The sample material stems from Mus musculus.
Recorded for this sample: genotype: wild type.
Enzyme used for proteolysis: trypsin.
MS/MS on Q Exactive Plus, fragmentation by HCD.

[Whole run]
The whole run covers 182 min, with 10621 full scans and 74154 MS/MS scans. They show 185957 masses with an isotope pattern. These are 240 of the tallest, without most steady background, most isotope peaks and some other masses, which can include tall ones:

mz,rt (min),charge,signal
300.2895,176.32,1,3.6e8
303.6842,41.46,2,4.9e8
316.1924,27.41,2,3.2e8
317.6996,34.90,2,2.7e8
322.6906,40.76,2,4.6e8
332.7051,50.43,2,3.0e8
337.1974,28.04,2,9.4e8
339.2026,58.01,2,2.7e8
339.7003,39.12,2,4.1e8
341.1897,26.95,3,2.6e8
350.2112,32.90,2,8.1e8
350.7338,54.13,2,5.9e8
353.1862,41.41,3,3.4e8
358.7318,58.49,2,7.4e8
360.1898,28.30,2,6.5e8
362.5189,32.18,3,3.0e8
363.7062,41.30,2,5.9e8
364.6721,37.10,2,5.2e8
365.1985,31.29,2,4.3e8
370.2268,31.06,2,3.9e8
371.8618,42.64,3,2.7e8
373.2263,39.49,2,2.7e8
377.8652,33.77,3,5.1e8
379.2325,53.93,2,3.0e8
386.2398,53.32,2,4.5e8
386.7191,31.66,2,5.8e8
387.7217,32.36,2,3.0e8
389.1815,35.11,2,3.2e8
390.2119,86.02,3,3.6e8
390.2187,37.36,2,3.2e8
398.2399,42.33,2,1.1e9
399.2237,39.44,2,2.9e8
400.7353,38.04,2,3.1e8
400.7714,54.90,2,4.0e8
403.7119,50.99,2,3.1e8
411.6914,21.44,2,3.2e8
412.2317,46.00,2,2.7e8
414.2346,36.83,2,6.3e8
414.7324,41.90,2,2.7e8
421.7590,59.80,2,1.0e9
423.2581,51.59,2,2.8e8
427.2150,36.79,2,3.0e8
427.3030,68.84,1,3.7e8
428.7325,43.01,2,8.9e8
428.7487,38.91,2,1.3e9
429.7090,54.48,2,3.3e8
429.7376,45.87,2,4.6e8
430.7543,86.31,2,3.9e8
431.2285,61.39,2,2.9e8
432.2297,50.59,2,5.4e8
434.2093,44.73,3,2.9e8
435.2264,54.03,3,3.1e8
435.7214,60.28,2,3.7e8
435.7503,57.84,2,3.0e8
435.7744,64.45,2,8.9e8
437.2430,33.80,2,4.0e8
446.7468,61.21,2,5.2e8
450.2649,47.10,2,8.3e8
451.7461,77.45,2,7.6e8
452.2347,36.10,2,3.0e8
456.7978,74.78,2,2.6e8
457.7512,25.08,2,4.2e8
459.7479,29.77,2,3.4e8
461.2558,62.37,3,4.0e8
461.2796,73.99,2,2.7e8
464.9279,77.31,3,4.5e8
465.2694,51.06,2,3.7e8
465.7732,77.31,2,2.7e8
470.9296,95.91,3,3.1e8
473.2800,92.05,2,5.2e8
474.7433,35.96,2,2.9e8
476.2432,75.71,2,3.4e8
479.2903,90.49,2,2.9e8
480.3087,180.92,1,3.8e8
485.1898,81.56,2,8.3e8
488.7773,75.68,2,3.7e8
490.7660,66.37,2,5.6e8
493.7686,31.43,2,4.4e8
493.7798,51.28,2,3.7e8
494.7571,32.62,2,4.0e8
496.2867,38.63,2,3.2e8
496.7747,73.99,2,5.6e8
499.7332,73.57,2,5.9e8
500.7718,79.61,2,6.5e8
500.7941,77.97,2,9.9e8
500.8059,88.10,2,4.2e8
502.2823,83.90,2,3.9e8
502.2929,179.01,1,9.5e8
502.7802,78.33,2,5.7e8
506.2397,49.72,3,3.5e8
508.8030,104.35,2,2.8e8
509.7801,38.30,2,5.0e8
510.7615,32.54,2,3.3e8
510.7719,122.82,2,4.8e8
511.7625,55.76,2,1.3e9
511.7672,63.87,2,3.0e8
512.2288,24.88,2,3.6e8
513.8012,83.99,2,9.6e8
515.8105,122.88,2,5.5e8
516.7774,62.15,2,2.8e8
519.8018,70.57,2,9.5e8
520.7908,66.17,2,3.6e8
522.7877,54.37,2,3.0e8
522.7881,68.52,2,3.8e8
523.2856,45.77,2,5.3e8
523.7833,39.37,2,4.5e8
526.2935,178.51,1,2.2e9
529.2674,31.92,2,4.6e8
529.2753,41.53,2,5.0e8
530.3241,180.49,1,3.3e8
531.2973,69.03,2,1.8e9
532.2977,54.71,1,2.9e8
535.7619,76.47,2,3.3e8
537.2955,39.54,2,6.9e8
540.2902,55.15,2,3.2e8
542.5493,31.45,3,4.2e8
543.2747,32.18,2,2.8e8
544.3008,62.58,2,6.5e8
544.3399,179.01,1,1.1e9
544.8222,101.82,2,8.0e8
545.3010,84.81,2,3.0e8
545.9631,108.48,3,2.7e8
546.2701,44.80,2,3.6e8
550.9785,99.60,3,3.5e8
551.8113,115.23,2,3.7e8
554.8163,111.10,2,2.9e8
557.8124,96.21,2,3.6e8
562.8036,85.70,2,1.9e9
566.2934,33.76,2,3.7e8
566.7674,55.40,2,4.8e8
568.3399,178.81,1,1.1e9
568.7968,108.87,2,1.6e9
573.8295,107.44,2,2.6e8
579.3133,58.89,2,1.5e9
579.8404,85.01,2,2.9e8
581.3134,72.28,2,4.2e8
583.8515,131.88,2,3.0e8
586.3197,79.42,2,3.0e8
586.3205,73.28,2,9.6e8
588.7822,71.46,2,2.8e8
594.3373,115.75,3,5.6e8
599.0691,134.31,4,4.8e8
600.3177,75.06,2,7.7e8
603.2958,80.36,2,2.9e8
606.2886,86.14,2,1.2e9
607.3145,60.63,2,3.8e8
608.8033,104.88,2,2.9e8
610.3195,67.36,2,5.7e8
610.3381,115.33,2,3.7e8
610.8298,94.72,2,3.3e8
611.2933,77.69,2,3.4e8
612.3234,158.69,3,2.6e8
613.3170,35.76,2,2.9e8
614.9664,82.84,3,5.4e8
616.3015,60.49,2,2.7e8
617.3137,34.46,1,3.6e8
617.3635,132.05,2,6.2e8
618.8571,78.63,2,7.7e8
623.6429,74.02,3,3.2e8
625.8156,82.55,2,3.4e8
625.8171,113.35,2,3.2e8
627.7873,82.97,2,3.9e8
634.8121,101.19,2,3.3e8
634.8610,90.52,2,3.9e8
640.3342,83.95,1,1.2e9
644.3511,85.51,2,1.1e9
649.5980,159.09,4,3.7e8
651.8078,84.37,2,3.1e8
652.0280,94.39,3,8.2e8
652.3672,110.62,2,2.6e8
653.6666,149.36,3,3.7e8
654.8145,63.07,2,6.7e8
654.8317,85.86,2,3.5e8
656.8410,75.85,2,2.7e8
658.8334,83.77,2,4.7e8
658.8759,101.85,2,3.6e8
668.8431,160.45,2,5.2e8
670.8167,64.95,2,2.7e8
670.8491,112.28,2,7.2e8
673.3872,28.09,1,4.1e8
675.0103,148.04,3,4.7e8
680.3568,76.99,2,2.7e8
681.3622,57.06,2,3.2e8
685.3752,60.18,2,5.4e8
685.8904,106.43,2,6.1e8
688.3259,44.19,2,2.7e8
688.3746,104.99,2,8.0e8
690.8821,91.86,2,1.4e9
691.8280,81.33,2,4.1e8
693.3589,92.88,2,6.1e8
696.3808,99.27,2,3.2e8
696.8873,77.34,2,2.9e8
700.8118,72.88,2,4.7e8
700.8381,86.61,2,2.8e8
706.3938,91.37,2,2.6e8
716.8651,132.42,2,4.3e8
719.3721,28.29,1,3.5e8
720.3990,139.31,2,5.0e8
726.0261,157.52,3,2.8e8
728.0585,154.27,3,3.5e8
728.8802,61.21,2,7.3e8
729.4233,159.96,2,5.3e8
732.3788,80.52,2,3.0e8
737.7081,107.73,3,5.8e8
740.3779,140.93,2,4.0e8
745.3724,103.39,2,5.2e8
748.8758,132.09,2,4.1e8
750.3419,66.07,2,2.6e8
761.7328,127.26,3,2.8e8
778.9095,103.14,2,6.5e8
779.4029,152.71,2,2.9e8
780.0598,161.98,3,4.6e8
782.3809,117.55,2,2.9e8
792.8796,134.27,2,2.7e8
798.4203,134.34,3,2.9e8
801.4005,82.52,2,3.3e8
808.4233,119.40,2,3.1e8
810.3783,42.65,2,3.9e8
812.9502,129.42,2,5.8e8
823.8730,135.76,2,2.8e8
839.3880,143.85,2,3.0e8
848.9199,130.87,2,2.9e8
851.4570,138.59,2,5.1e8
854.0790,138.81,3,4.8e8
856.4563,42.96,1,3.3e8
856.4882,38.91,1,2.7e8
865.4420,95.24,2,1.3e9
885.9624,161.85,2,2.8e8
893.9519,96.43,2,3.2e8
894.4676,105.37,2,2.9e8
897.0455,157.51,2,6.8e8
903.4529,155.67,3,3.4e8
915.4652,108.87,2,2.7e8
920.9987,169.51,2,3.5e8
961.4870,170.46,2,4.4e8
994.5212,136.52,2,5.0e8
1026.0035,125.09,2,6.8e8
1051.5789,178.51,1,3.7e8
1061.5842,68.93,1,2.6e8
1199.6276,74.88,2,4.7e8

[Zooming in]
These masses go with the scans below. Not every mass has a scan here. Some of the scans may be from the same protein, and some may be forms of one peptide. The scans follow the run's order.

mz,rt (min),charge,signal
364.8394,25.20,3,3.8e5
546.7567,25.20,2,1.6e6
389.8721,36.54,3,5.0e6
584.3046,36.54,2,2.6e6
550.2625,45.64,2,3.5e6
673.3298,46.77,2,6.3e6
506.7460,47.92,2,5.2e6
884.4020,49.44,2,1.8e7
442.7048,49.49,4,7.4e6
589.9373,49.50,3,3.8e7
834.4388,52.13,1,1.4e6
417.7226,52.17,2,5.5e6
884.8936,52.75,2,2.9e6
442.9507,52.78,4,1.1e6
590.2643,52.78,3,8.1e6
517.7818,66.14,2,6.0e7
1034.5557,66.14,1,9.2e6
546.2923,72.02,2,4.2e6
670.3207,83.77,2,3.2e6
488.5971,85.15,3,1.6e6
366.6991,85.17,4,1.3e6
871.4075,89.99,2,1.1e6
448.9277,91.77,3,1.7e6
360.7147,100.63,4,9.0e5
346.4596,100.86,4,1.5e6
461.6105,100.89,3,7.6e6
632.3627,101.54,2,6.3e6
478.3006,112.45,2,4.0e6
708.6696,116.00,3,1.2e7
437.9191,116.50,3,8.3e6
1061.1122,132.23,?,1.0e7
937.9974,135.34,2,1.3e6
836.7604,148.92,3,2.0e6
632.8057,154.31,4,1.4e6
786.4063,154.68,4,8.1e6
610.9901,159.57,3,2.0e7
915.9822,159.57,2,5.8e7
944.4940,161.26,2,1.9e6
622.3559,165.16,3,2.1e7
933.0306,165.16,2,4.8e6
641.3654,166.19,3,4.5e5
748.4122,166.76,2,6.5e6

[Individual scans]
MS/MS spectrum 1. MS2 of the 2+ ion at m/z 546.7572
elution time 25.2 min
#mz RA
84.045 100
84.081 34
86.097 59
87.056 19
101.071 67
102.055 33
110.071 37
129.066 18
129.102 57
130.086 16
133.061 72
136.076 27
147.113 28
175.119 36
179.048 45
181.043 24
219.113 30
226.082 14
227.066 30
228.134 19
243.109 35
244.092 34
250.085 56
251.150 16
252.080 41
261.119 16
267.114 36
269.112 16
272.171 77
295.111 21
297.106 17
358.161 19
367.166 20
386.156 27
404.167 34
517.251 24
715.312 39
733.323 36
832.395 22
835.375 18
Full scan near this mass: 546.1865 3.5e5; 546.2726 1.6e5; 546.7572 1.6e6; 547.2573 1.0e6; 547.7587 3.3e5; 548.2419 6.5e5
Ion assignments: 133.061 = y1 +N, 261.119 = y2 +Q, 404.167 = b3 +EHH, 517.251 = b4 +L, 733.323 = b6 +SE, 367.166 = b6++, 832.395 = b7 +V, 243.109 = y2-H2O, 244.092 = y2-NH3, 386.156 = b3-H2O, 715.312 = b6-H2O, 358.161 = b6-H2O++, 102.055 = a1, 84.045 = imm E-H2O, 86.097 = imm L/I, 87.056 = imm N, 101.071 = imm Q, 110.071 = imm H
First choice: EHHLSEVQN [0.99]

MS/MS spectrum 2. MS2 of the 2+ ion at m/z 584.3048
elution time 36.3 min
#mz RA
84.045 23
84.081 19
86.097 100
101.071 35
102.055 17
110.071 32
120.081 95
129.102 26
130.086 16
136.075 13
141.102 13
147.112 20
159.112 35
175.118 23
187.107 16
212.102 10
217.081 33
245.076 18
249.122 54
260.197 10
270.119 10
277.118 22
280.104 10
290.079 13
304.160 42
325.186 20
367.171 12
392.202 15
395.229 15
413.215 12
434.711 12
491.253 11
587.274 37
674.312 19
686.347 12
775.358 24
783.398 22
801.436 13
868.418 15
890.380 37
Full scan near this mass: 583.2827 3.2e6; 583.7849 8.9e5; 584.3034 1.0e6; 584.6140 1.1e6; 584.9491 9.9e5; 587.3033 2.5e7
Ion assignments: 270.119 = y3 +HGG, 367.171 = y4 +P, 868.418 = y8, 434.711 = y8++, 491.253 = y9++ +I, 187.107 = b2 +SV, 801.436 = b7, 159.112 = a2, 86.097 = imm L/I, 110.071 = imm H
First choice: SVIGH(+57.02)LHPHGG [0.20]; or SVIGHLH(+57.02)PHGG [0.20]; or another sequence or form [0.60]
These differ only in where the modification sits.

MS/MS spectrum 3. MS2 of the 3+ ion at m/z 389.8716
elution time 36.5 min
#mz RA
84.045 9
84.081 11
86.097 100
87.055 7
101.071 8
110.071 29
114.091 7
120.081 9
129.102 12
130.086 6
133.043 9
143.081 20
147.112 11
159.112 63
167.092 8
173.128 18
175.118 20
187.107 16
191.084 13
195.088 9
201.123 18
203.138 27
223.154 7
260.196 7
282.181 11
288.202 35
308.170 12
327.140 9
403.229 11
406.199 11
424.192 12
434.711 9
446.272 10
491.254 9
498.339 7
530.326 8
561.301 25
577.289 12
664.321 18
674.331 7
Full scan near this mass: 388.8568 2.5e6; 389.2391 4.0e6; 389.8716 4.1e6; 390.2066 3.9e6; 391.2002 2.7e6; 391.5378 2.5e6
Ion assignments: 327.140 = y3 +H(+57.02)GG, 424.192 = y4 +P, 674.331 = y6 +LH, 406.199 = y7++ +H, 434.711 = y8++ +G, 491.254 = y9++ +I, 187.107 = b2 +SV, 282.181 = b3-H2O, 159.112 = a2, 167.092 = internal GH-CO, 195.088 = internal GH, 308.170 = internal IGH, 86.097 = imm L/I, 110.071 = imm H
First choice: SVIGHLHPH(+57.02)GG [0.70]; or VSIYQSSIDR [0.05]; or another sequence or form [0.25]
More than one peptide fits the precursor and some of the fragments.

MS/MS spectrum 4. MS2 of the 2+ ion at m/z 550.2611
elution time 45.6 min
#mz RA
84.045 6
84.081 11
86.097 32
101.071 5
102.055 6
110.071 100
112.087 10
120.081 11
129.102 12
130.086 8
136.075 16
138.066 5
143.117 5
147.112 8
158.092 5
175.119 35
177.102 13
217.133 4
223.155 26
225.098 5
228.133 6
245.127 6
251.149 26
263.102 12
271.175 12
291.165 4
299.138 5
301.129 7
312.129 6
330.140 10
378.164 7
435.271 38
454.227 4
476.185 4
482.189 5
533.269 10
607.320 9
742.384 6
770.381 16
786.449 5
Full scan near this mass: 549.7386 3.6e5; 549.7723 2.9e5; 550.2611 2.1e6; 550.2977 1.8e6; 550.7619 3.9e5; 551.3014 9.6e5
Ion assignments: 330.140 = y3 +HSS, 251.149 = b2 +HL, 607.320 = b5 +NLE, 770.381 = b6 +Y, 454.227 = b7++ +H, 312.129 = y3-H2O, 223.155 = a2, 742.384 = a6, 225.098 = internal HS, 228.133 = internal LN, 301.129 = internal YH, 84.045 = imm E-H2O, 86.097 = imm L/I, 102.055 = imm E, 110.071 = imm H, 136.075 = imm Y
First choice: HLNLEYHSS [0.95]

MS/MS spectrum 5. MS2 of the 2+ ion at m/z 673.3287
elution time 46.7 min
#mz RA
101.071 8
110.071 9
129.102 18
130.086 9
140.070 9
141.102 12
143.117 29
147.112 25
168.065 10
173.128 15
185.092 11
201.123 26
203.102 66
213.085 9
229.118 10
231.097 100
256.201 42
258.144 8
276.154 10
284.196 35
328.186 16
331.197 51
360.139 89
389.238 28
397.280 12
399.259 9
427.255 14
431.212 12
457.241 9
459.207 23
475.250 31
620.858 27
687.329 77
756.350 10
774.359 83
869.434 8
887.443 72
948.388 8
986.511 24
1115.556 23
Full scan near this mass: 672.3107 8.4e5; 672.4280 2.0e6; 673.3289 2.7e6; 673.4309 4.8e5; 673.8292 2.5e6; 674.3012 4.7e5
Ion assignments: 147.112 = y1 +K, 331.197 = y3 +PS, 475.250 = y5 +GS, 687.329 = y7 +PD, 774.359 = y8 +S, 887.443 = y9 +L, 986.511 = y10 +V, 1115.556 = y11 +E, 231.097 = b2 +TE, 360.139 = b3 +E, 459.207 = b4 +V, 129.102 = y1-H2O, 130.086 = y1-NH3, 457.241 = y5-H2O, 756.350 = y8-H2O, 869.434 = y9-H2O, 213.085 = b2-H2O, 203.102 = a2, 431.212 = a4, 173.128 = internal LS-CO, 185.092 = internal SP, 201.123 = internal LS, 229.118 = internal EV
First choice: TEEVLSPDGSPSK [0.99]

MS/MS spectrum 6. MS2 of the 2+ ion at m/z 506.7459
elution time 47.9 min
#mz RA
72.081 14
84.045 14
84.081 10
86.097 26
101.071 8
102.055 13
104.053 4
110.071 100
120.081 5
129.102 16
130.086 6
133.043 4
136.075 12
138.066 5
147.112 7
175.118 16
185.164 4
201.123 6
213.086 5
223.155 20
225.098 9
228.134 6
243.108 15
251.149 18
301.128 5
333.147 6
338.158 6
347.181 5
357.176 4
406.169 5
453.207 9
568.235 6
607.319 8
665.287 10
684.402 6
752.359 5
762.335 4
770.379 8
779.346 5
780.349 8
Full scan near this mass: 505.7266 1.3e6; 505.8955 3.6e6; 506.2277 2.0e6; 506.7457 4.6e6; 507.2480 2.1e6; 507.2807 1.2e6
Ion assignments: 243.108 = y2 +HS, 406.169 = y3 +Y, 762.335 = y6 +NLE, 251.149 = b2 +HL, 607.319 = b5 +NLE, 770.379 = b6 +Y, 225.098 = y2-H2O, 347.181 = b3-H2O, 752.359 = b6-H2O, 223.155 = a2, 228.134 = internal LN, 301.128 = internal YH, 357.176 = internal NLE, 84.045 = imm E-H2O, 86.097 = imm L/I, 102.055 = imm E, 110.071 = imm H, 136.075 = imm Y
First choice: HLNLEYHS [0.25]; or another sequence or form [0.75]

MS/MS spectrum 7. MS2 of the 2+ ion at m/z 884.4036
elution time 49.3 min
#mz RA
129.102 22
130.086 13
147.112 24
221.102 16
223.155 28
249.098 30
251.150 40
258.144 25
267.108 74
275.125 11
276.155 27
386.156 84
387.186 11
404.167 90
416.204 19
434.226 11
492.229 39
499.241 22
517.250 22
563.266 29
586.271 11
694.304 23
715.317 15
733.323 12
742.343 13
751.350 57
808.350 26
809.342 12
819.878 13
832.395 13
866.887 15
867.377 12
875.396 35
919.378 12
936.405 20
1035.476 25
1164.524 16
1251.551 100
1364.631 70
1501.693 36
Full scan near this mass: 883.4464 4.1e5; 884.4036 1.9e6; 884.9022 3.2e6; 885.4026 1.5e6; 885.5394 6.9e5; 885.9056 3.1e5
Compared with scan 1, the neutral mass is about 675.29 Da heavier. Recurring here: scan 1's b3, b4, b6 and b7. Moved by the same mass: that scan's y1 to 808.350 (y7 here), y2 to 936.405 (y8 here).
Ion assignments: 147.112 = y1 +K, 276.155 = y2 +E, 492.229 = y4 +SE, 563.266 = y5 +A, 694.304 = y6 +M, 808.350 = y7 +N, 936.405 = y8 +Q, 1035.476 = y9 +V, 1164.524 = y10 +E, 1251.551 = y11 +S, 1364.631 = y12 +L, 1501.693 = y13 +H, 751.350 = y13++, 819.878 = y14++ +H, 267.108 = b2 +EH, 404.167 = b3 +H, 517.250 = b4 +L, 733.323 = b6 +SE, 832.395 = b7 +V, 129.102 = y1-H2O, 130.086 = y1-NH3, 258.144 = y2-H2O, 387.186 = y3-H2O, 919.378 = y8-NH3, 742.343 = y13-H2O++, 249.098 = b2-H2O, 386.156 = b3-H2O, 499.241 = b4-H2O, 586.271 = b5-H2O, 715.317 = b6-H2O, 875.396 = precursor-H2O++, 223.155 = internal HL-CO, 251.150 = internal HL, 275.125 = internal HH
First choice: EHHLSEVQNMASEEK [0.99]

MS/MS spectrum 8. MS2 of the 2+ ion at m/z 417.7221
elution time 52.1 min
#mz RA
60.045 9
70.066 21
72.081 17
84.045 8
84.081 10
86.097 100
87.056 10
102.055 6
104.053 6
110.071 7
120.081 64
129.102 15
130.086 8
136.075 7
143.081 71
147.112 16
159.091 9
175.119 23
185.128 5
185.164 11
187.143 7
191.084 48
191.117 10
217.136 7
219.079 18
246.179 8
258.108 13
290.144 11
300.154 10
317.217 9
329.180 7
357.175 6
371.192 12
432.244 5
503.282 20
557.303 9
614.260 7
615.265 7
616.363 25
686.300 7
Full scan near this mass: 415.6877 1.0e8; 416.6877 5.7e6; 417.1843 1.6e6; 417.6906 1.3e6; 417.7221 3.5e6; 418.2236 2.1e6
Ion assignments: 147.112 = y1 +K, 246.179 = y2 +V, 317.217 = y3 +A, 432.244 = y4 +D, 503.282 = y5 +A, 616.363 = y6 +I, 219.079 = b2 +SM, 129.102 = y1-H2O, 130.086 = y1-NH3, 60.045 = a1, 191.084 = a2, 185.128 = internal IA, 258.108 = internal ADA, 300.154 = internal IAD, 357.175 = internal ADAV, 371.192 = internal IADA, 72.081 = imm V, 84.081 = imm K-NH3, 86.097 = imm L/I, 104.053 = imm M
First choice: SMIADAVK [0.99]

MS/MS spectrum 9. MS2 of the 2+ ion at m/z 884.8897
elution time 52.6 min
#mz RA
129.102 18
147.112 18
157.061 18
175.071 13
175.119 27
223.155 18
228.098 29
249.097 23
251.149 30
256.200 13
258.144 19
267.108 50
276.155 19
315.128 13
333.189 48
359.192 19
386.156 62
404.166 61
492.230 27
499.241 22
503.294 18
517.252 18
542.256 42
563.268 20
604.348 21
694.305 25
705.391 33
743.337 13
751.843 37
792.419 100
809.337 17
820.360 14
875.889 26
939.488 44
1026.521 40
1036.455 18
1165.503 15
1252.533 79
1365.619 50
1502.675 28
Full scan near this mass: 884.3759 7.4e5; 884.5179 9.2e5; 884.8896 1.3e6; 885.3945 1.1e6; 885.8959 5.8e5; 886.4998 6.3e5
Compared with scan 7, the neutral mass is about 0.97 Da heavier. Shared peaks include scan 7's b2, b3, b4, y1, y2, y4, y5 and y6. Shifted by that mass: scan 7's y7 to 809.337, y9 to 1036.455, y10 to 1165.503, y11 to 1252.533, y12 to 1365.619.
Ion assignments: 147.112 = y1 +K, 276.155 = y2 +E, 492.230 = y4 +SE, 563.268 = y5 +A, 694.305 = y6 +M, 809.337 = y7 +N(+0.98), 1036.455 = y9 +VQ, 1165.503 = y10 +E, 1252.533 = y11 +S, 1365.619 = y12 +L, 1502.675 = y13 +H, 751.843 = y13++, 267.108 = b2 +EH, 404.166 = b3 +H, 517.252 = b4 +L, 129.102 = y1-H2O, 258.144 = y2-H2O, 249.097 = b2-H2O, 386.156 = b3-H2O, 499.241 = b4-H2O, 875.889 = precursor-H2O++, 223.155 = internal HL-CO, 251.149 = internal HL
First choice: EHHLSEVQN(+0.98)MASEEK [0.95]

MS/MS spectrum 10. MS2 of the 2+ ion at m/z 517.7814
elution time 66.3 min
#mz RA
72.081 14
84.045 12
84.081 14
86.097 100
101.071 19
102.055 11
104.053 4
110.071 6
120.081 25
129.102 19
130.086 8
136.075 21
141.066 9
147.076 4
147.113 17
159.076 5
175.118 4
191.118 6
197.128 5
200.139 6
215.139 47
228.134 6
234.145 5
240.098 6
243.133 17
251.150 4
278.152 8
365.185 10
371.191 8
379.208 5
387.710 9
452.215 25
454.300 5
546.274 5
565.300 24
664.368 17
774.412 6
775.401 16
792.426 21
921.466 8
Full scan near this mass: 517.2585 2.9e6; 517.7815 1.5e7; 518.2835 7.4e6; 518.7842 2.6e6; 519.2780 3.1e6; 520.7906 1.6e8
Ion assignments: 147.113 = y1 +K, 278.152 = y2 +M, 365.185 = y3 +S, 452.215 = y4 +S, 565.300 = y5 +L, 664.368 = y6 +V, 792.426 = y7 +Q, 921.466 = y8 +E, 243.133 = b2 +LE, 371.191 = b3 +Q, 129.102 = y1-H2O, 130.086 = y1-NH3, 774.412 = y7-H2O, 775.401 = y7-NH3, 387.710 = y7-H2O++, 215.139 = a2, 200.139 = internal QV-CO, 228.134 = internal QV, 72.081 = imm V, 84.045 = imm E-H2O, 84.081 = imm K-NH3, 86.097 = imm L/I, 101.071 = imm Q, 102.055 = imm E, 104.053 = imm M
First choice: LEQVLSSMK [0.99]

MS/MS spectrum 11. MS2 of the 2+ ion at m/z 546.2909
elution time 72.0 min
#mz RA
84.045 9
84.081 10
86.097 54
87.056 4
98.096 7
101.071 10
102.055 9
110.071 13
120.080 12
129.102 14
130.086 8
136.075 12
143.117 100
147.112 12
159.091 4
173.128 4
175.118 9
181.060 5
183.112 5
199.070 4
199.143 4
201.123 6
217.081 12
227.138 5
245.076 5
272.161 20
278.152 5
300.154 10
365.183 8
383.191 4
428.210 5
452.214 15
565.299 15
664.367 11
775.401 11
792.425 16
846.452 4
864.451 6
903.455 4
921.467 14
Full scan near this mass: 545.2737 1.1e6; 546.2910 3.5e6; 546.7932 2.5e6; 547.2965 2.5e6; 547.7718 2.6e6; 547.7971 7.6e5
Compared with scan 10, this peptide measures about 57.02 Da heavier. Shared peaks include that scan's y1, y2, y3, y4, y5, y6, y7 and y8. Shifted by that mass: that scan's b2 to 300.154, b3 to 428.210.
Ion assignments: 147.112 = y1 +K, 278.152 = y2 +M, 365.183 = y3 +S, 452.214 = y4 +S, 565.299 = y5 +L, 664.367 = y6 +V, 792.425 = y7 +Q, 921.467 = y8 +E, 300.154 = b2 +(+57.02)-LE, 428.210 = b3 +Q, 129.102 = y1-H2O, 130.086 = y1-NH3, 775.401 = y7-NH3, 903.455 = y8-H2O, 143.117 = a1, 272.161 = a2, 173.128 = internal LS-CO, 183.112 = internal LS-H2O, 201.123 = internal LS, 84.045 = imm E-H2O, 84.081 = imm K-NH3, 86.097 = imm L/I, 101.071 = imm Q, 102.055 = imm E
First choice: (+57.02)-LEQVLSSMK [0.85]; or another sequence or form [0.15]

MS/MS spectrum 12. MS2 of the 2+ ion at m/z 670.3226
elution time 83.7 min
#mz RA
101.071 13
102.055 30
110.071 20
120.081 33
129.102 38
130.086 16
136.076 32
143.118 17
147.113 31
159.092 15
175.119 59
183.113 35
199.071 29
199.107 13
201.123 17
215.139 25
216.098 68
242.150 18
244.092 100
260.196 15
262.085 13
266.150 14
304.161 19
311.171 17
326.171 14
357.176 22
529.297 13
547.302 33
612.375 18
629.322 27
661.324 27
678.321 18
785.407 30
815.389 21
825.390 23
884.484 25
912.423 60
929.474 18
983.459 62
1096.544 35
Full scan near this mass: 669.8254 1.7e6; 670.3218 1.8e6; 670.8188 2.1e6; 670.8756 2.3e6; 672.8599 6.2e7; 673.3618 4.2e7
Ion assignments: 175.119 = y1 +R, 547.302 = y4 +MQL, 825.390 = y6 +YD, 912.423 = y7 +S, 983.459 = y8 +A, 1096.544 = y9 +L, 244.092 = b2 +(+57.02)-GE, 357.176 = b3 +L, 216.098 = a2, 242.150 = internal QL, 101.071 = imm Q, 102.055 = imm E, 136.076 = imm Y
First choice: (+57.02)-GELASYDMQLR [0.60]; or GE(+57.02)LASYDMQLR [0.10]; or another sequence or form [0.30]
These differ only in where the modification sits.

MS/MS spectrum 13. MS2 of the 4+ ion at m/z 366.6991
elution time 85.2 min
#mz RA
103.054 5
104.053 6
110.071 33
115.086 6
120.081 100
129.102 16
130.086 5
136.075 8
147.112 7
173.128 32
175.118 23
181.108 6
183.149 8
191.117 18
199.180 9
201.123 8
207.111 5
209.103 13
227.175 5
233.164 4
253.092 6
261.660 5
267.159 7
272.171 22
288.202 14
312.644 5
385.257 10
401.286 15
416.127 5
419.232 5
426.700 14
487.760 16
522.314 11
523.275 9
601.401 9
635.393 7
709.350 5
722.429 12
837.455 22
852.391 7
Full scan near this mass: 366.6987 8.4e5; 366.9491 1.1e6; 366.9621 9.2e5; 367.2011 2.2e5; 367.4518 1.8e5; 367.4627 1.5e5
Ion assignments: 175.118 = y1 +R, 272.171 = y2 +P, 385.257 = y3 +I, 522.314 = y4 +H, 261.660 = y4++, 635.393 = y5 +L, 722.429 = y6 +S, 837.455 = y7 +D, 487.760 = y8++ +H, 523.275 = y9++ +A, 419.232 = b4, 191.117 = a2, 173.128 = internal SI-CO, 181.108 = internal AH-CO, 201.123 = internal SI, 209.103 = internal AH, 253.092 = internal HD, 110.071 = imm H, 120.081 = imm F
First choice: AFSIAHDSLHIPR [0.99]

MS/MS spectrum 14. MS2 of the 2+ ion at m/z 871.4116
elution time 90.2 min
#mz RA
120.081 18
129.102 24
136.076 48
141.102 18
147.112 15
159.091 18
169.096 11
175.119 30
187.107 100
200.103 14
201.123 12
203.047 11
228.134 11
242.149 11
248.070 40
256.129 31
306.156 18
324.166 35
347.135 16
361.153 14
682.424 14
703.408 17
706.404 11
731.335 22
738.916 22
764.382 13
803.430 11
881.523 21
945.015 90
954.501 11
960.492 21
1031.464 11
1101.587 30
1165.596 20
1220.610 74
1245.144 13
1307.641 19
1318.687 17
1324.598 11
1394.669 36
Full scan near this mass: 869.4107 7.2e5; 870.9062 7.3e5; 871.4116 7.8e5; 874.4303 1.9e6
Ion assignments: 175.119 = y1 +R, 960.492 = y9, 1220.610 = y11 +PY, 1307.641 = y12 +S, 1394.669 = y13 +S, 248.070 = b2 +SC(+57.02), 347.135 = b3 +V, 361.153 = internal LC(+57.02)S, 136.076 = imm Y
First choice: SC(+57.02)VSSPYGTLC(+57.02)SGPLR as its M+1 isotope [0.90]

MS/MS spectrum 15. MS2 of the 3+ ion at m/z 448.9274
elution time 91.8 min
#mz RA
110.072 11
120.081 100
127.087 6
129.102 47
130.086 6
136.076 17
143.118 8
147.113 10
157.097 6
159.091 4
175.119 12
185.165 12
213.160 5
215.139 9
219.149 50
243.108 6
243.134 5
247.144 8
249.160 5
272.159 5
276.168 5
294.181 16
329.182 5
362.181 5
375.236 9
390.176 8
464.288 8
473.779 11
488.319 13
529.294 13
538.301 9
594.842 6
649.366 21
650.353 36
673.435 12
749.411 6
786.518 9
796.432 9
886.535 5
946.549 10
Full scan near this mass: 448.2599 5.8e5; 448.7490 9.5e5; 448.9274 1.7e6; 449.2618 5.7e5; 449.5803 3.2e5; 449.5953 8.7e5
Ion assignments: 175.119 = y1 +R, 276.168 = y2 +T, 375.236 = y3 +V, 488.319 = y4 +I, 673.435 = y5 +K(+57.02), 786.518 = y6 +L, 946.549 = y7 +C(+57.02), 473.779 = y7++, 538.301 = y8++ +E, 594.842 = y9++ +I, 157.097 = b2 +GV, 529.294 = y8-H2O++, 129.102 = a2
First choice: GVIEC(+57.02)LK(+57.02)IVTR [0.90]

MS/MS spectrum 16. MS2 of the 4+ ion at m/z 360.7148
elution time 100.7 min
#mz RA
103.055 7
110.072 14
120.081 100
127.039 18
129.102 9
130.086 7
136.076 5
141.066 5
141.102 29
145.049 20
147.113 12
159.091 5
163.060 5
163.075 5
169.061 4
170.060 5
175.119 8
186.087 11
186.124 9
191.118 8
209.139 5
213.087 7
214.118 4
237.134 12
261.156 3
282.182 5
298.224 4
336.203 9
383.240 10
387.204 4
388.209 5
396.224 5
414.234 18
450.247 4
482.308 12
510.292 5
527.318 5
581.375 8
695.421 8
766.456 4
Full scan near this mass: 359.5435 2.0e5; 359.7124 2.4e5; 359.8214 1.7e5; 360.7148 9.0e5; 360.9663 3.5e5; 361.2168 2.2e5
Ion assignments: 147.113 = y1 +K, 383.240 = y3 +HV, 482.308 = y4 +V, 581.375 = y5 +V, 695.421 = y6 +N, 766.456 = y7 +A, 186.124 = b1 +(+57.02)-K, 414.234 = b3 +LD, 527.318 = b4 +L, 129.102 = y1-H2O, 130.086 = y1-NH3, 282.182 = b2-NH3, 141.102 = b2-H2O++, 396.224 = b3-H2O, 510.292 = b4-NH3, 186.087 = internal AN, 209.139 = internal VH-CO, 214.118 = internal NV, 237.134 = internal VH, 336.203 = internal VVH, 450.247 = internal NVVH, 110.072 = imm H, 120.081 = imm F
First choice: (+57.02)-KLDLFANVVHVK [0.85]; or K(+57.02)LDLFANVVHVK [0.05]
These differ only in where the modification sits.

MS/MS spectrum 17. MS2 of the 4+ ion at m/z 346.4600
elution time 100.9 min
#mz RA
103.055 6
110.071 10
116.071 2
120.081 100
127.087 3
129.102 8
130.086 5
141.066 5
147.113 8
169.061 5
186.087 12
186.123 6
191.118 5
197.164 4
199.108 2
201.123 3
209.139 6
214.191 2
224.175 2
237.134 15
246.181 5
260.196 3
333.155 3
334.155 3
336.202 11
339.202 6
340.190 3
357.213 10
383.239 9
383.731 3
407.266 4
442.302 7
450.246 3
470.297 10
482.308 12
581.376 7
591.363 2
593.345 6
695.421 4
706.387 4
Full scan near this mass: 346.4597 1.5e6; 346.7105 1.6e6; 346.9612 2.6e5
Relative to scan 16, the neutral mass is about 57.02 Da lighter. The peaks in common include that scan's y1, y3, y4, y5 and y6. Moved by the same mass: that scan's b3 to 357.213, b4 to 470.297.
Ion assignments: 147.113 = y1 +K, 246.181 = y2 +V, 383.239 = y3 +H, 482.308 = y4 +V, 581.376 = y5 +V, 695.421 = y6 +N, 383.731 = y7++ +A, 357.213 = b3 +KLD, 470.297 = b4 +L, 129.102 = y1-H2O, 130.086 = y1-NH3, 224.175 = b2-H2O, 339.202 = b3-H2O, 340.190 = b3-NH3, 214.191 = a2, 442.302 = a4, 186.087 = internal AN, 209.139 = internal VH-CO, 237.134 = internal VH, 333.155 = internal FAN, 336.202 = internal VVH, 450.246 = internal NVVH, 110.071 = imm H, 120.081 = imm F
First choice: KLDLFANVVHVK [0.99]

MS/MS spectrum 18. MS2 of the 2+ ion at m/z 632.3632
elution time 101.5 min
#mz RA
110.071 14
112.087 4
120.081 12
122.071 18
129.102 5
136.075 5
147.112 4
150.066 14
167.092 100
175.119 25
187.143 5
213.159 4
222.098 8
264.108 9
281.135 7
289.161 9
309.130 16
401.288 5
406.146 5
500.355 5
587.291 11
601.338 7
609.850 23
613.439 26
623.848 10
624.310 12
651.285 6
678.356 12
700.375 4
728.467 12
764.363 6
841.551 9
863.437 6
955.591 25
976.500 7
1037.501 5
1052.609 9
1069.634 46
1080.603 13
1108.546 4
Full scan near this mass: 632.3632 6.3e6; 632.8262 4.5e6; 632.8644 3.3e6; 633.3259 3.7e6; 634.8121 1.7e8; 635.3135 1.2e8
Ion assignments: 175.119 = y1 +R, 401.288 = y3 +II, 500.355 = y4 +V, 613.439 = y5 +L, 728.467 = y6 +D, 841.551 = y7 +L, 955.591 = y8 +N, 1069.634 = y9 +N, 309.130 = b2 +(+57.02)-HN, 651.285 = b5 +NLD, 764.363 = b6 +L, 863.437 = b7 +V, 1052.609 = y9-NH3, 406.146 = b3-NH3, 167.092 = a1, 281.135 = a2, 623.848 = precursor-NH3++, 213.159 = internal LV, 110.071 = imm H, 112.087 = imm R-NH3
First choice: (+57.02)-HNNLDLVIIR [0.45]; or H(+57.02)NNLDLVIIR [0.40]
These differ only in where the modification sits.

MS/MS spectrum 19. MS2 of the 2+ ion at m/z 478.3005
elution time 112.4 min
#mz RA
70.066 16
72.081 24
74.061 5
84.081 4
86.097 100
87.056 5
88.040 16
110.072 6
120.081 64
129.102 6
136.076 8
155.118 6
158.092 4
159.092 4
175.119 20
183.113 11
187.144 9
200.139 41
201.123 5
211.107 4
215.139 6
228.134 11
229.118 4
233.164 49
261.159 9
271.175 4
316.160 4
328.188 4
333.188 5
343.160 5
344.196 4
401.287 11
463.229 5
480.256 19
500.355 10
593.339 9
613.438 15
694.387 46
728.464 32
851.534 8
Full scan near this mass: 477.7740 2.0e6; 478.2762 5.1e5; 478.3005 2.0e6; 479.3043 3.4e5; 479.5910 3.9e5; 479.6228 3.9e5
Ion assignments: 175.119 = y1 +R, 401.287 = y3 +II, 500.355 = y4 +V, 613.438 = y5 +L, 728.464 = y6 +D, 228.134 = b2 +NL, 343.160 = b3 +D, 158.092 = y1-NH3, 271.175 = y2-NH3, 211.107 = b2-NH3, 87.056 = a1, 200.139 = a2, 201.123 = internal LD-CO, 229.118 = internal LD, 328.188 = internal DLV, 72.081 = imm V, 86.097 = imm L/I, 88.040 = imm D
First choice: NLDLVIIR [0.99]

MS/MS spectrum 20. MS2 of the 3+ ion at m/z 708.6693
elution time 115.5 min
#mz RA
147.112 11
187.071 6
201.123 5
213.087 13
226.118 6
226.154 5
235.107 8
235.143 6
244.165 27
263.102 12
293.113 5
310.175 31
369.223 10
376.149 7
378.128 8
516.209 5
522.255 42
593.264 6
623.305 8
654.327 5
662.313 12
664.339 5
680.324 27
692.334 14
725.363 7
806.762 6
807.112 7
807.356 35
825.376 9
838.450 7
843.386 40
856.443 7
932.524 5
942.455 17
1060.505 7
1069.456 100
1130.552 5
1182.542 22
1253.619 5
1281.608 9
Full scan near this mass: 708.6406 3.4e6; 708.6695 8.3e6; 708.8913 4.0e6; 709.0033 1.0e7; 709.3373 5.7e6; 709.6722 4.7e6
Ion assignments: nothing assigned
First choice: no confident match

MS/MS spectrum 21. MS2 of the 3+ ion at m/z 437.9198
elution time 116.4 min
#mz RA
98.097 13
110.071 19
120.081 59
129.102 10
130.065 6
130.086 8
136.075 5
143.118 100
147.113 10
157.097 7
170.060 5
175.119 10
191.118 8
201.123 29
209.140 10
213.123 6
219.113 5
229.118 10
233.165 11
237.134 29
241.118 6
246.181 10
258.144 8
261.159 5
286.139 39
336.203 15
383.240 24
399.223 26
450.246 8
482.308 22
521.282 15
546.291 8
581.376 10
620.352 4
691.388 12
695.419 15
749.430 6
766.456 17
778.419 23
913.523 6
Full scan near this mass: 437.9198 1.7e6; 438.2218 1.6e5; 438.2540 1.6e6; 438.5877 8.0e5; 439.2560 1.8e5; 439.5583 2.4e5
Relative to scan 17, the neutral mass is about 71.07 Da lighter. The peaks in common include scan 17's y1, y2, y3, y4, y5 and y6. Moved by the same mass: scan 17's b3 to 286.139 (b2 here), b4 to 399.223 (b3 here).
Ion assignments: 147.113 = y1 +K, 246.181 = y2 +V, 383.240 = y3 +H, 482.308 = y4 +V, 581.376 = y5 +V, 695.419 = y6 +N, 766.456 = y7 +A, 913.523 = y8 +F, 286.139 = b2 +(+57.02)-LD, 399.223 = b3 +L, 546.291 = b4 +F, 129.102 = y1-H2O, 130.086 = y1-NH3, 749.430 = y7-NH3, 143.118 = a1, 258.144 = a2, 191.118 = internal FA-CO, 201.123 = internal DL-CO, 209.140 = internal VH-CO, 219.113 = internal FA, 229.118 = internal DL, 233.165 = internal LF-CO, 237.134 = internal VH, 261.159 = internal LF, 336.203 = internal VVH, 450.246 = internal NVVH, 110.071 = imm H, 120.081 = imm F
First choice: (+57.02)-LDLFANVVHVK [0.70]; or another sequence or form [0.30]

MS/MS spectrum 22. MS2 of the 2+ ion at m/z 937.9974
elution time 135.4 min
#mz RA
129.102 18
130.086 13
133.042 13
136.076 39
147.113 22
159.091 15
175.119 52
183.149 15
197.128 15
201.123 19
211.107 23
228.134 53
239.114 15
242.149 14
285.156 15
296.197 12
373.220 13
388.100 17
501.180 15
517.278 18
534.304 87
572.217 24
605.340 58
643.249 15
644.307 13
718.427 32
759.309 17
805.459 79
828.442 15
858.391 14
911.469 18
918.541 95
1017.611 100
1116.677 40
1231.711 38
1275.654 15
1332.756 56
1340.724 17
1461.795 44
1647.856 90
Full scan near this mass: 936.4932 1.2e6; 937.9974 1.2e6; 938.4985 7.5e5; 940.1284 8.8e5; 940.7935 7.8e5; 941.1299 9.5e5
Ion assignments: 175.119 = y1 +R, 534.304 = y4 +PYV, 605.340 = y5 +A, 718.427 = y6 +L, 805.459 = y7 +S, 918.541 = y8 +L, 1017.611 = y9 +V, 1116.677 = y10 +V, 1231.711 = y11 +D, 1332.756 = y12 +T, 1461.795 = y13 +E, 1647.856 = y15 +GE, 228.134 = b2 +VQ, 285.156 = b3 +G, 759.309 = b7, 858.391 = b8 +V, 517.278 = y4-NH3, 211.107 = b2-NH3, 201.123 = internal LS, 136.076 = imm Y
First choice: VQGEETDVVLSLAPYVR [0.99]

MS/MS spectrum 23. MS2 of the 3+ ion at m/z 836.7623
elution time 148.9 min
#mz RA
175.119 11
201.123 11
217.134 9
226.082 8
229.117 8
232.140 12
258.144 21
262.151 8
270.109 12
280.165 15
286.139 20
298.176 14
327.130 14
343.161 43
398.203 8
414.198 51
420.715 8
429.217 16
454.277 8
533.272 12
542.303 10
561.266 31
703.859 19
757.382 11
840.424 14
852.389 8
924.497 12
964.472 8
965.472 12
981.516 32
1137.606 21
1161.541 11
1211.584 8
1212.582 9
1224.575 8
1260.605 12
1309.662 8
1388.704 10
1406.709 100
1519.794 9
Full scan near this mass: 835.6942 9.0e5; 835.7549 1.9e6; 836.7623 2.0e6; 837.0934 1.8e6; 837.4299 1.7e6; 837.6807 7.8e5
Ion assignments: 454.277 = y4, 924.497 = y8, 981.516 = y9 +G, 1137.606 = y11 +GV, 1309.662 = y13 +GD, 1406.709 = y14 +P, 703.859 = y14++, 1519.794 = y15 +L, 286.139 = b2 +(+57.02)-VE, 343.161 = b3 +G, 414.198 = b4 +A, 561.266 = b5 +F, 757.382 = b7 +PV, 1388.704 = y14-H2O, 840.424 = b8-H2O, 258.144 = a2, 533.272 = a5, 201.123 = internal VT, 270.109 = internal PGD, 280.165 = internal PVT-H2O, 298.176 = internal PVT, 327.130 = internal PGDG, 429.217 = internal PVTM, 542.303 = internal PVTML
First choice: (+57.02)-VEGAFPVTMLPGDGVGPELMHAVK [0.75]; or another sequence or form [0.25]

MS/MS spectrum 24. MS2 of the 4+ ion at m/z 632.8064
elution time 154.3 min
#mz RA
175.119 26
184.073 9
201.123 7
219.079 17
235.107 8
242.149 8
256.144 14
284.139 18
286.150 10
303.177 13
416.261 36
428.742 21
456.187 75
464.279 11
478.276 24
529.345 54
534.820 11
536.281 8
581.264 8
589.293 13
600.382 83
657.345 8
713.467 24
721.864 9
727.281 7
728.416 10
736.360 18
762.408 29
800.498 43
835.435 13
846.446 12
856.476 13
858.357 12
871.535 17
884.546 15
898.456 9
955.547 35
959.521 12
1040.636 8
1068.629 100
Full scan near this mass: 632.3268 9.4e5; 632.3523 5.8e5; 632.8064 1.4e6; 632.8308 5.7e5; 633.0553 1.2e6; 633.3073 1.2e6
Ion assignments: nothing assigned
First choice: unknown

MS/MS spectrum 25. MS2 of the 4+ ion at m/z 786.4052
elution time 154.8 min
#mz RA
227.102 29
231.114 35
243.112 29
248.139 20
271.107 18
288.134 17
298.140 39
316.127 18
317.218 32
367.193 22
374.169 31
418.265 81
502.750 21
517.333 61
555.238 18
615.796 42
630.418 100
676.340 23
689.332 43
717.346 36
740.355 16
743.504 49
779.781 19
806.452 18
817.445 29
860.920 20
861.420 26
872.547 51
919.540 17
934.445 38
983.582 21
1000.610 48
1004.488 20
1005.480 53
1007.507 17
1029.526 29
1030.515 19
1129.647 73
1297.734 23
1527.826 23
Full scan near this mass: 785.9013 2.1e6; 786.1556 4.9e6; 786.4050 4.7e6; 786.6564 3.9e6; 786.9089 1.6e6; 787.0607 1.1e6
Ion assignments: nothing assigned
First choice: no reliable match

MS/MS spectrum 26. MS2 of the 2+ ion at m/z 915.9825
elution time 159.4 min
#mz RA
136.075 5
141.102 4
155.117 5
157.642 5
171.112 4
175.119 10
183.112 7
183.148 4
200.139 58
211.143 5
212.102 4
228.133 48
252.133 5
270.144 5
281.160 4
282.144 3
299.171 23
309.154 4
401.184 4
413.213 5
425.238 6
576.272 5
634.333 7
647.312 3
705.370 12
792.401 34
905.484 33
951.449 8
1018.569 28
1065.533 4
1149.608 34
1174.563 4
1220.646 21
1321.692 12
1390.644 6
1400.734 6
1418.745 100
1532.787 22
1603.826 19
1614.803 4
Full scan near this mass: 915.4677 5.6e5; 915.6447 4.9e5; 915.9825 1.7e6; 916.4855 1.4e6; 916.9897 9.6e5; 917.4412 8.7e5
Ion assignments: 175.119 = y1 +R, 634.333 = y5, 705.370 = y6 +A, 792.401 = y7 +S, 905.484 = y8 +L, 1018.569 = y9 +L, 1149.608 = y10 +M, 1220.646 = y11 +A, 1321.692 = y12 +T, 1418.745 = y13 +P, 1532.787 = y14 +N, 1603.826 = y15 +A, 228.133 = b2 +NI, 299.171 = b3 +A, 413.213 = b4 +N, 1400.734 = y13-H2O, 281.160 = b3-H2O, 282.144 = b3-NH3, 200.139 = a2, 212.102 = internal NP, 252.133 = internal PTA-H2O, 270.144 = internal PTA, 401.184 = internal PTAM
First choice: NIANPTAMLLSATNMLR [0.99]

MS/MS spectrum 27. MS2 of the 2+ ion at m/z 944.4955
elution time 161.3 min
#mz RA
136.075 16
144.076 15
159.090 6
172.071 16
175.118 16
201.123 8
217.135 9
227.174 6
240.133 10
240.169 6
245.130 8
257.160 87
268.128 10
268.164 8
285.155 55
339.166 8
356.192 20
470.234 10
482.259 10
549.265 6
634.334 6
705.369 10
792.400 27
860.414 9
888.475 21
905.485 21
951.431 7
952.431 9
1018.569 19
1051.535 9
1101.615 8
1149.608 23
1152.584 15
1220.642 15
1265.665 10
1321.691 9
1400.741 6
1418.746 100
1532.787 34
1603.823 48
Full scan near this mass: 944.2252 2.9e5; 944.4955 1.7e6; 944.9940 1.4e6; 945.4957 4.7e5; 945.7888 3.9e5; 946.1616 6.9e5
Compared with scan 26, the neutral mass is about 57.03 Da heavier. Recurring here: that scan's y8, y9, y10, y11, y12, y13, y14 and y15. Moved by the same mass: that scan's b2 to 285.155, b3 to 356.192, b4 to 470.234.
Ion assignments: 175.118 = y1 +R, 634.334 = y5, 705.369 = y6 +A, 792.400 = y7 +S, 905.485 = y8 +L, 1018.569 = y9 +L, 1149.608 = y10 +M, 1220.642 = y11 +A, 1321.691 = y12 +T, 1418.746 = y13 +P, 1532.787 = y14 +N, 1603.823 = y15 +A, 172.071 = b1 +(+57.02)-N, 285.155 = b2 +I, 356.192 = b3 +A, 470.234 = b4 +N, 1400.741 = y13-H2O, 268.128 = b2-NH3, 339.166 = b3-NH3, 144.076 = a1, 257.160 = a2, 201.123 = internal LS, 217.135 = internal ML-CO, 227.174 = internal LL, 245.130 = internal ML
First choice: (+57.02)-NIANPTAMLLSATNMLR [0.85]; or another sequence or form [0.15]

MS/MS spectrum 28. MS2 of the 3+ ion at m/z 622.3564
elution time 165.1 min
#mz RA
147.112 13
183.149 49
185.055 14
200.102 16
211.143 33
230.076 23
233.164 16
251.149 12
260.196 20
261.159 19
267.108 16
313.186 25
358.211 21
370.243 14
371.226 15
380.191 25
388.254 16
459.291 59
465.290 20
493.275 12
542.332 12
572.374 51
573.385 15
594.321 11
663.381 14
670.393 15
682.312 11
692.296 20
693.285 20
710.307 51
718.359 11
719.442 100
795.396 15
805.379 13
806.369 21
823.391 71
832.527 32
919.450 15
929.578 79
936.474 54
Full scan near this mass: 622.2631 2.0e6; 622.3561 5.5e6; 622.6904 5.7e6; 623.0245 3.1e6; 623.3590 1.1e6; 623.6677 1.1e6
Ion assignments: 147.112 = y1 +K, 260.196 = y2 +L, 388.254 = y3 +Q, 459.291 = y4 +A, 572.374 = y5 +L, 719.442 = y6 +F, 832.527 = y7 +L, 929.578 = y8 +P, 465.290 = y8++, 230.076 = b2 +DN, 710.307 = b6, 823.391 = b7 +L, 936.474 = b8 +L, 370.243 = y3-H2O, 371.226 = y3-NH3, 692.296 = b6-H2O, 693.285 = b6-NH3, 805.379 = b7-H2O, 806.369 = b7-NH3, 919.450 = b8-NH3, 682.312 = a6, 795.396 = a7, 183.149 = internal LP-CO, 200.102 = internal AQ, 211.143 = internal LP, 233.164 = internal LF-CO, 251.149 = internal HL, 261.159 = internal LF, 267.108 = internal EH, 313.186 = internal LAQ, 358.211 = internal PLF, 380.191 = internal IEH, 493.275 = internal IEHL, 542.332 = internal PLFLA, 670.393 = internal PLFLAQ
First choice: DNTIEHLLPLFLAQLK [0.98]

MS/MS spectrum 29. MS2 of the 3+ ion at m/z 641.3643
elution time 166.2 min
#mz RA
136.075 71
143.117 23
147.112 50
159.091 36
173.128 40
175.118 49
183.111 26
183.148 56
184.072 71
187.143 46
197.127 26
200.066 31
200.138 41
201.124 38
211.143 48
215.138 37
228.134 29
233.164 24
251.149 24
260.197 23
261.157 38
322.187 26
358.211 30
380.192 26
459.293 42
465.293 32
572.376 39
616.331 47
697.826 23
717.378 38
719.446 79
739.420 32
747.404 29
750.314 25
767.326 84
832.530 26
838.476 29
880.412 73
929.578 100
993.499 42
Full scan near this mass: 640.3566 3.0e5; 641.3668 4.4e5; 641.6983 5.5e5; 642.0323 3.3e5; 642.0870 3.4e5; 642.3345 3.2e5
Ion assignments: 147.112 = y1 +K, 260.197 = y2 +L, 459.293 = y4 +AQ, 572.376 = y5 +L, 719.446 = y6 +F, 832.530 = y7 +L, 929.578 = y8 +P, 465.293 = y8++, 767.326 = b6, 880.412 = b7 +L, 993.499 = b8 +L, 750.314 = b6-NH3, 358.211 = internal PLF
First choice: DNTIEH(+57.02)LLPLFLAQLK [0.35]; or (+57.02)-DNTIEHLLPLFLAQLK [0.25]; or another sequence or form [0.40]
These differ only in where the modification sits.

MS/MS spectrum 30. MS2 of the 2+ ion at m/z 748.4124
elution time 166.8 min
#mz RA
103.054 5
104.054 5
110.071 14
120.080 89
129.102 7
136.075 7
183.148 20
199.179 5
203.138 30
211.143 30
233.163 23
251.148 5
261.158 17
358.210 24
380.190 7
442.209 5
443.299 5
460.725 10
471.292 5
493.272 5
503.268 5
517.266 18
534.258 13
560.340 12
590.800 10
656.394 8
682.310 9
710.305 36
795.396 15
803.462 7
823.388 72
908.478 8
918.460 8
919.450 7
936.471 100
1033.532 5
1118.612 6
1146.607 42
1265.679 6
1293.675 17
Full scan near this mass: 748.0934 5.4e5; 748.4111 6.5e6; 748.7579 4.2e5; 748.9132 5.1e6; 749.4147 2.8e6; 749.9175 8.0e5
Relative to scan 28, this peptide measures about 369.24 Da lighter. The peaks in common include that scan's b6, b7 and b8. Moved by the same mass: that scan's y5 to 203.138 (y2 here), y8 to 560.340 (y5 here).
Ion assignments: 203.138 = y2 +LA, 560.340 = y5 +PLF, 710.305 = b6, 823.388 = b7 +L, 936.471 = b8 +L, 1033.532 = b9 +P, 517.266 = b9++, 1146.607 = b10 +L, 1293.675 = b11 +F, 918.460 = b8-H2O, 919.450 = b8-NH3, 682.310 = a6, 795.396 = a7, 908.478 = a8, 1118.612 = a10, 1265.679 = a11, 183.148 = internal LP-CO, 211.143 = internal LP, 233.163 = internal LF-CO, 251.148 = internal HL, 261.158 = internal LF, 358.210 = internal PLF, 380.190 = internal IEH, 471.292 = internal LPLF, 493.272 = internal IEHL, 110.071 = imm H, 120.080 = imm F
First choice: DNTIEHLLPLFLA [0.99]

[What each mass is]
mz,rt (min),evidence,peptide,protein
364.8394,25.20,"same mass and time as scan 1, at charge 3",EHHLSEVQN,Idh3b
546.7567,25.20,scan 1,EHHLSEVQN,Idh3b
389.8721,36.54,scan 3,SVIGHLHPH(+57.02)GG (uncertain),"Idh3b, if the peptide is right"
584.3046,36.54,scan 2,SVIGH(+57.02)LHPHGG (only a guess),"Idh3b, if the peptide is right"
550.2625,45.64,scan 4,HLNLEYHSS,Idh3b
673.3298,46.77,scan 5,TEEVLSPDGSPSK,Add3
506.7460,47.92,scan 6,HLNLEYHS (only a guess),"Idh3b, if the peptide is right"
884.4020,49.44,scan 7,EHHLSEVQNMASEEK,Idh3b
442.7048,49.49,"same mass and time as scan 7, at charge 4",EHHLSEVQNMASEEK,Idh3b
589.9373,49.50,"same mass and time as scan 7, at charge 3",EHHLSEVQNMASEEK,Idh3b
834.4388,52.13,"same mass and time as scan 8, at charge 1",SMIADAVK,Idh3b
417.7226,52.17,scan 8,SMIADAVK,Idh3b
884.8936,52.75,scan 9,EHHLSEVQN(+0.98)MASEEK,Idh3b
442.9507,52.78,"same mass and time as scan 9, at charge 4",EHHLSEVQN(+0.98)MASEEK,Idh3b
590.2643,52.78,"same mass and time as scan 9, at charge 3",EHHLSEVQN(+0.98)MASEEK,Idh3b
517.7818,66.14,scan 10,LEQVLSSMK,Idh3b
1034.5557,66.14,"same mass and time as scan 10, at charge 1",LEQVLSSMK,Idh3b
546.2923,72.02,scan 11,(+57.02)-LEQVLSSMK,Idh3b
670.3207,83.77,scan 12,(+57.02)-GELASYDMQLR (uncertain),"Idh3b, if the peptide is right"
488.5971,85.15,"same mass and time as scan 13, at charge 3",AFSIAHDSLHIPR,Clmn
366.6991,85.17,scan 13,AFSIAHDSLHIPR,Clmn
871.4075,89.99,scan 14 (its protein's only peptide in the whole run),SC(+57.02)VSSPYGTLC(+57.02)SGPLR as its M+1 isotope,Adgrb2 (rests on one peptide)
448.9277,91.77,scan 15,GVIEC(+57.02)LK(+57.02)IVTR,Idh3b
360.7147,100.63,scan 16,(+57.02)-KLDLFANVVHVK (site uncertain),Idh3b
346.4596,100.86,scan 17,KLDLFANVVHVK,Idh3b
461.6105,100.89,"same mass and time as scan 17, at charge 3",KLDLFANVVHVK,Idh3b
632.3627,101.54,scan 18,(+57.02)-HNNLDLVIIR (site uncertain),Idh3b
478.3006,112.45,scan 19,NLDLVIIR,Idh3b
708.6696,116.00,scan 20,unknown,-
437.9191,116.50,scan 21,(+57.02)-LDLFANVVHVK (uncertain),"Idh3b, if the peptide is right"
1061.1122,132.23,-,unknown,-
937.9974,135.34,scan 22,VQGEETDVVLSLAPYVR,Chl1
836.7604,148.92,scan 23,(+57.02)-VEGAFPVTMLPGDGVGPELMHAVK (uncertain),"Idh3b, if the peptide is right"
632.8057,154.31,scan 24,unknown,-
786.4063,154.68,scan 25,unknown,-
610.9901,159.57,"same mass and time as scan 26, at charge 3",NIANPTAMLLSATNMLR,Idh3b
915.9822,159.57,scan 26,NIANPTAMLLSATNMLR,Idh3b
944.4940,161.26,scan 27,(+57.02)-NIANPTAMLLSATNMLR,Idh3b
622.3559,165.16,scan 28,DNTIEHLLPLFLAQLK,Ppp2r1a
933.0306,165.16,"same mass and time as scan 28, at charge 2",DNTIEHLLPLFLAQLK,Ppp2r1a
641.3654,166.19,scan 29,DNTIEH(+57.02)LLPLFLAQLK (only a guess),"Ppp2r1a, if the peptide is right"
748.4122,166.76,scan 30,DNTIEHLLPLFLA,Ppp2r1a

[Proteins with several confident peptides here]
- Scans 1, 4, 7, 8, 9, 10, 11, 15, 16, 17, 18, 19, 26 and 27: 10 peptides of Isocitrate dehydrogenase [NAD] subunit, mitochondrial (Idh3b, Q91VA7). These scans cover residues 81-104, 134-145, 154-163, 180-190 and 317-349 of its 384 residues. Scans 2, 3, 6, 12, 21 and 23 may belong here too.
- Scans 28 and 30: 2 peptides of Serine/threonine-protein phosphatase 2A 65 kDa regulatory subunit A alpha isoform (Ppp2r1a, Q76MZ3). These scans cover residues 359-374 of its 589 residues. Scan 29 may belong here too.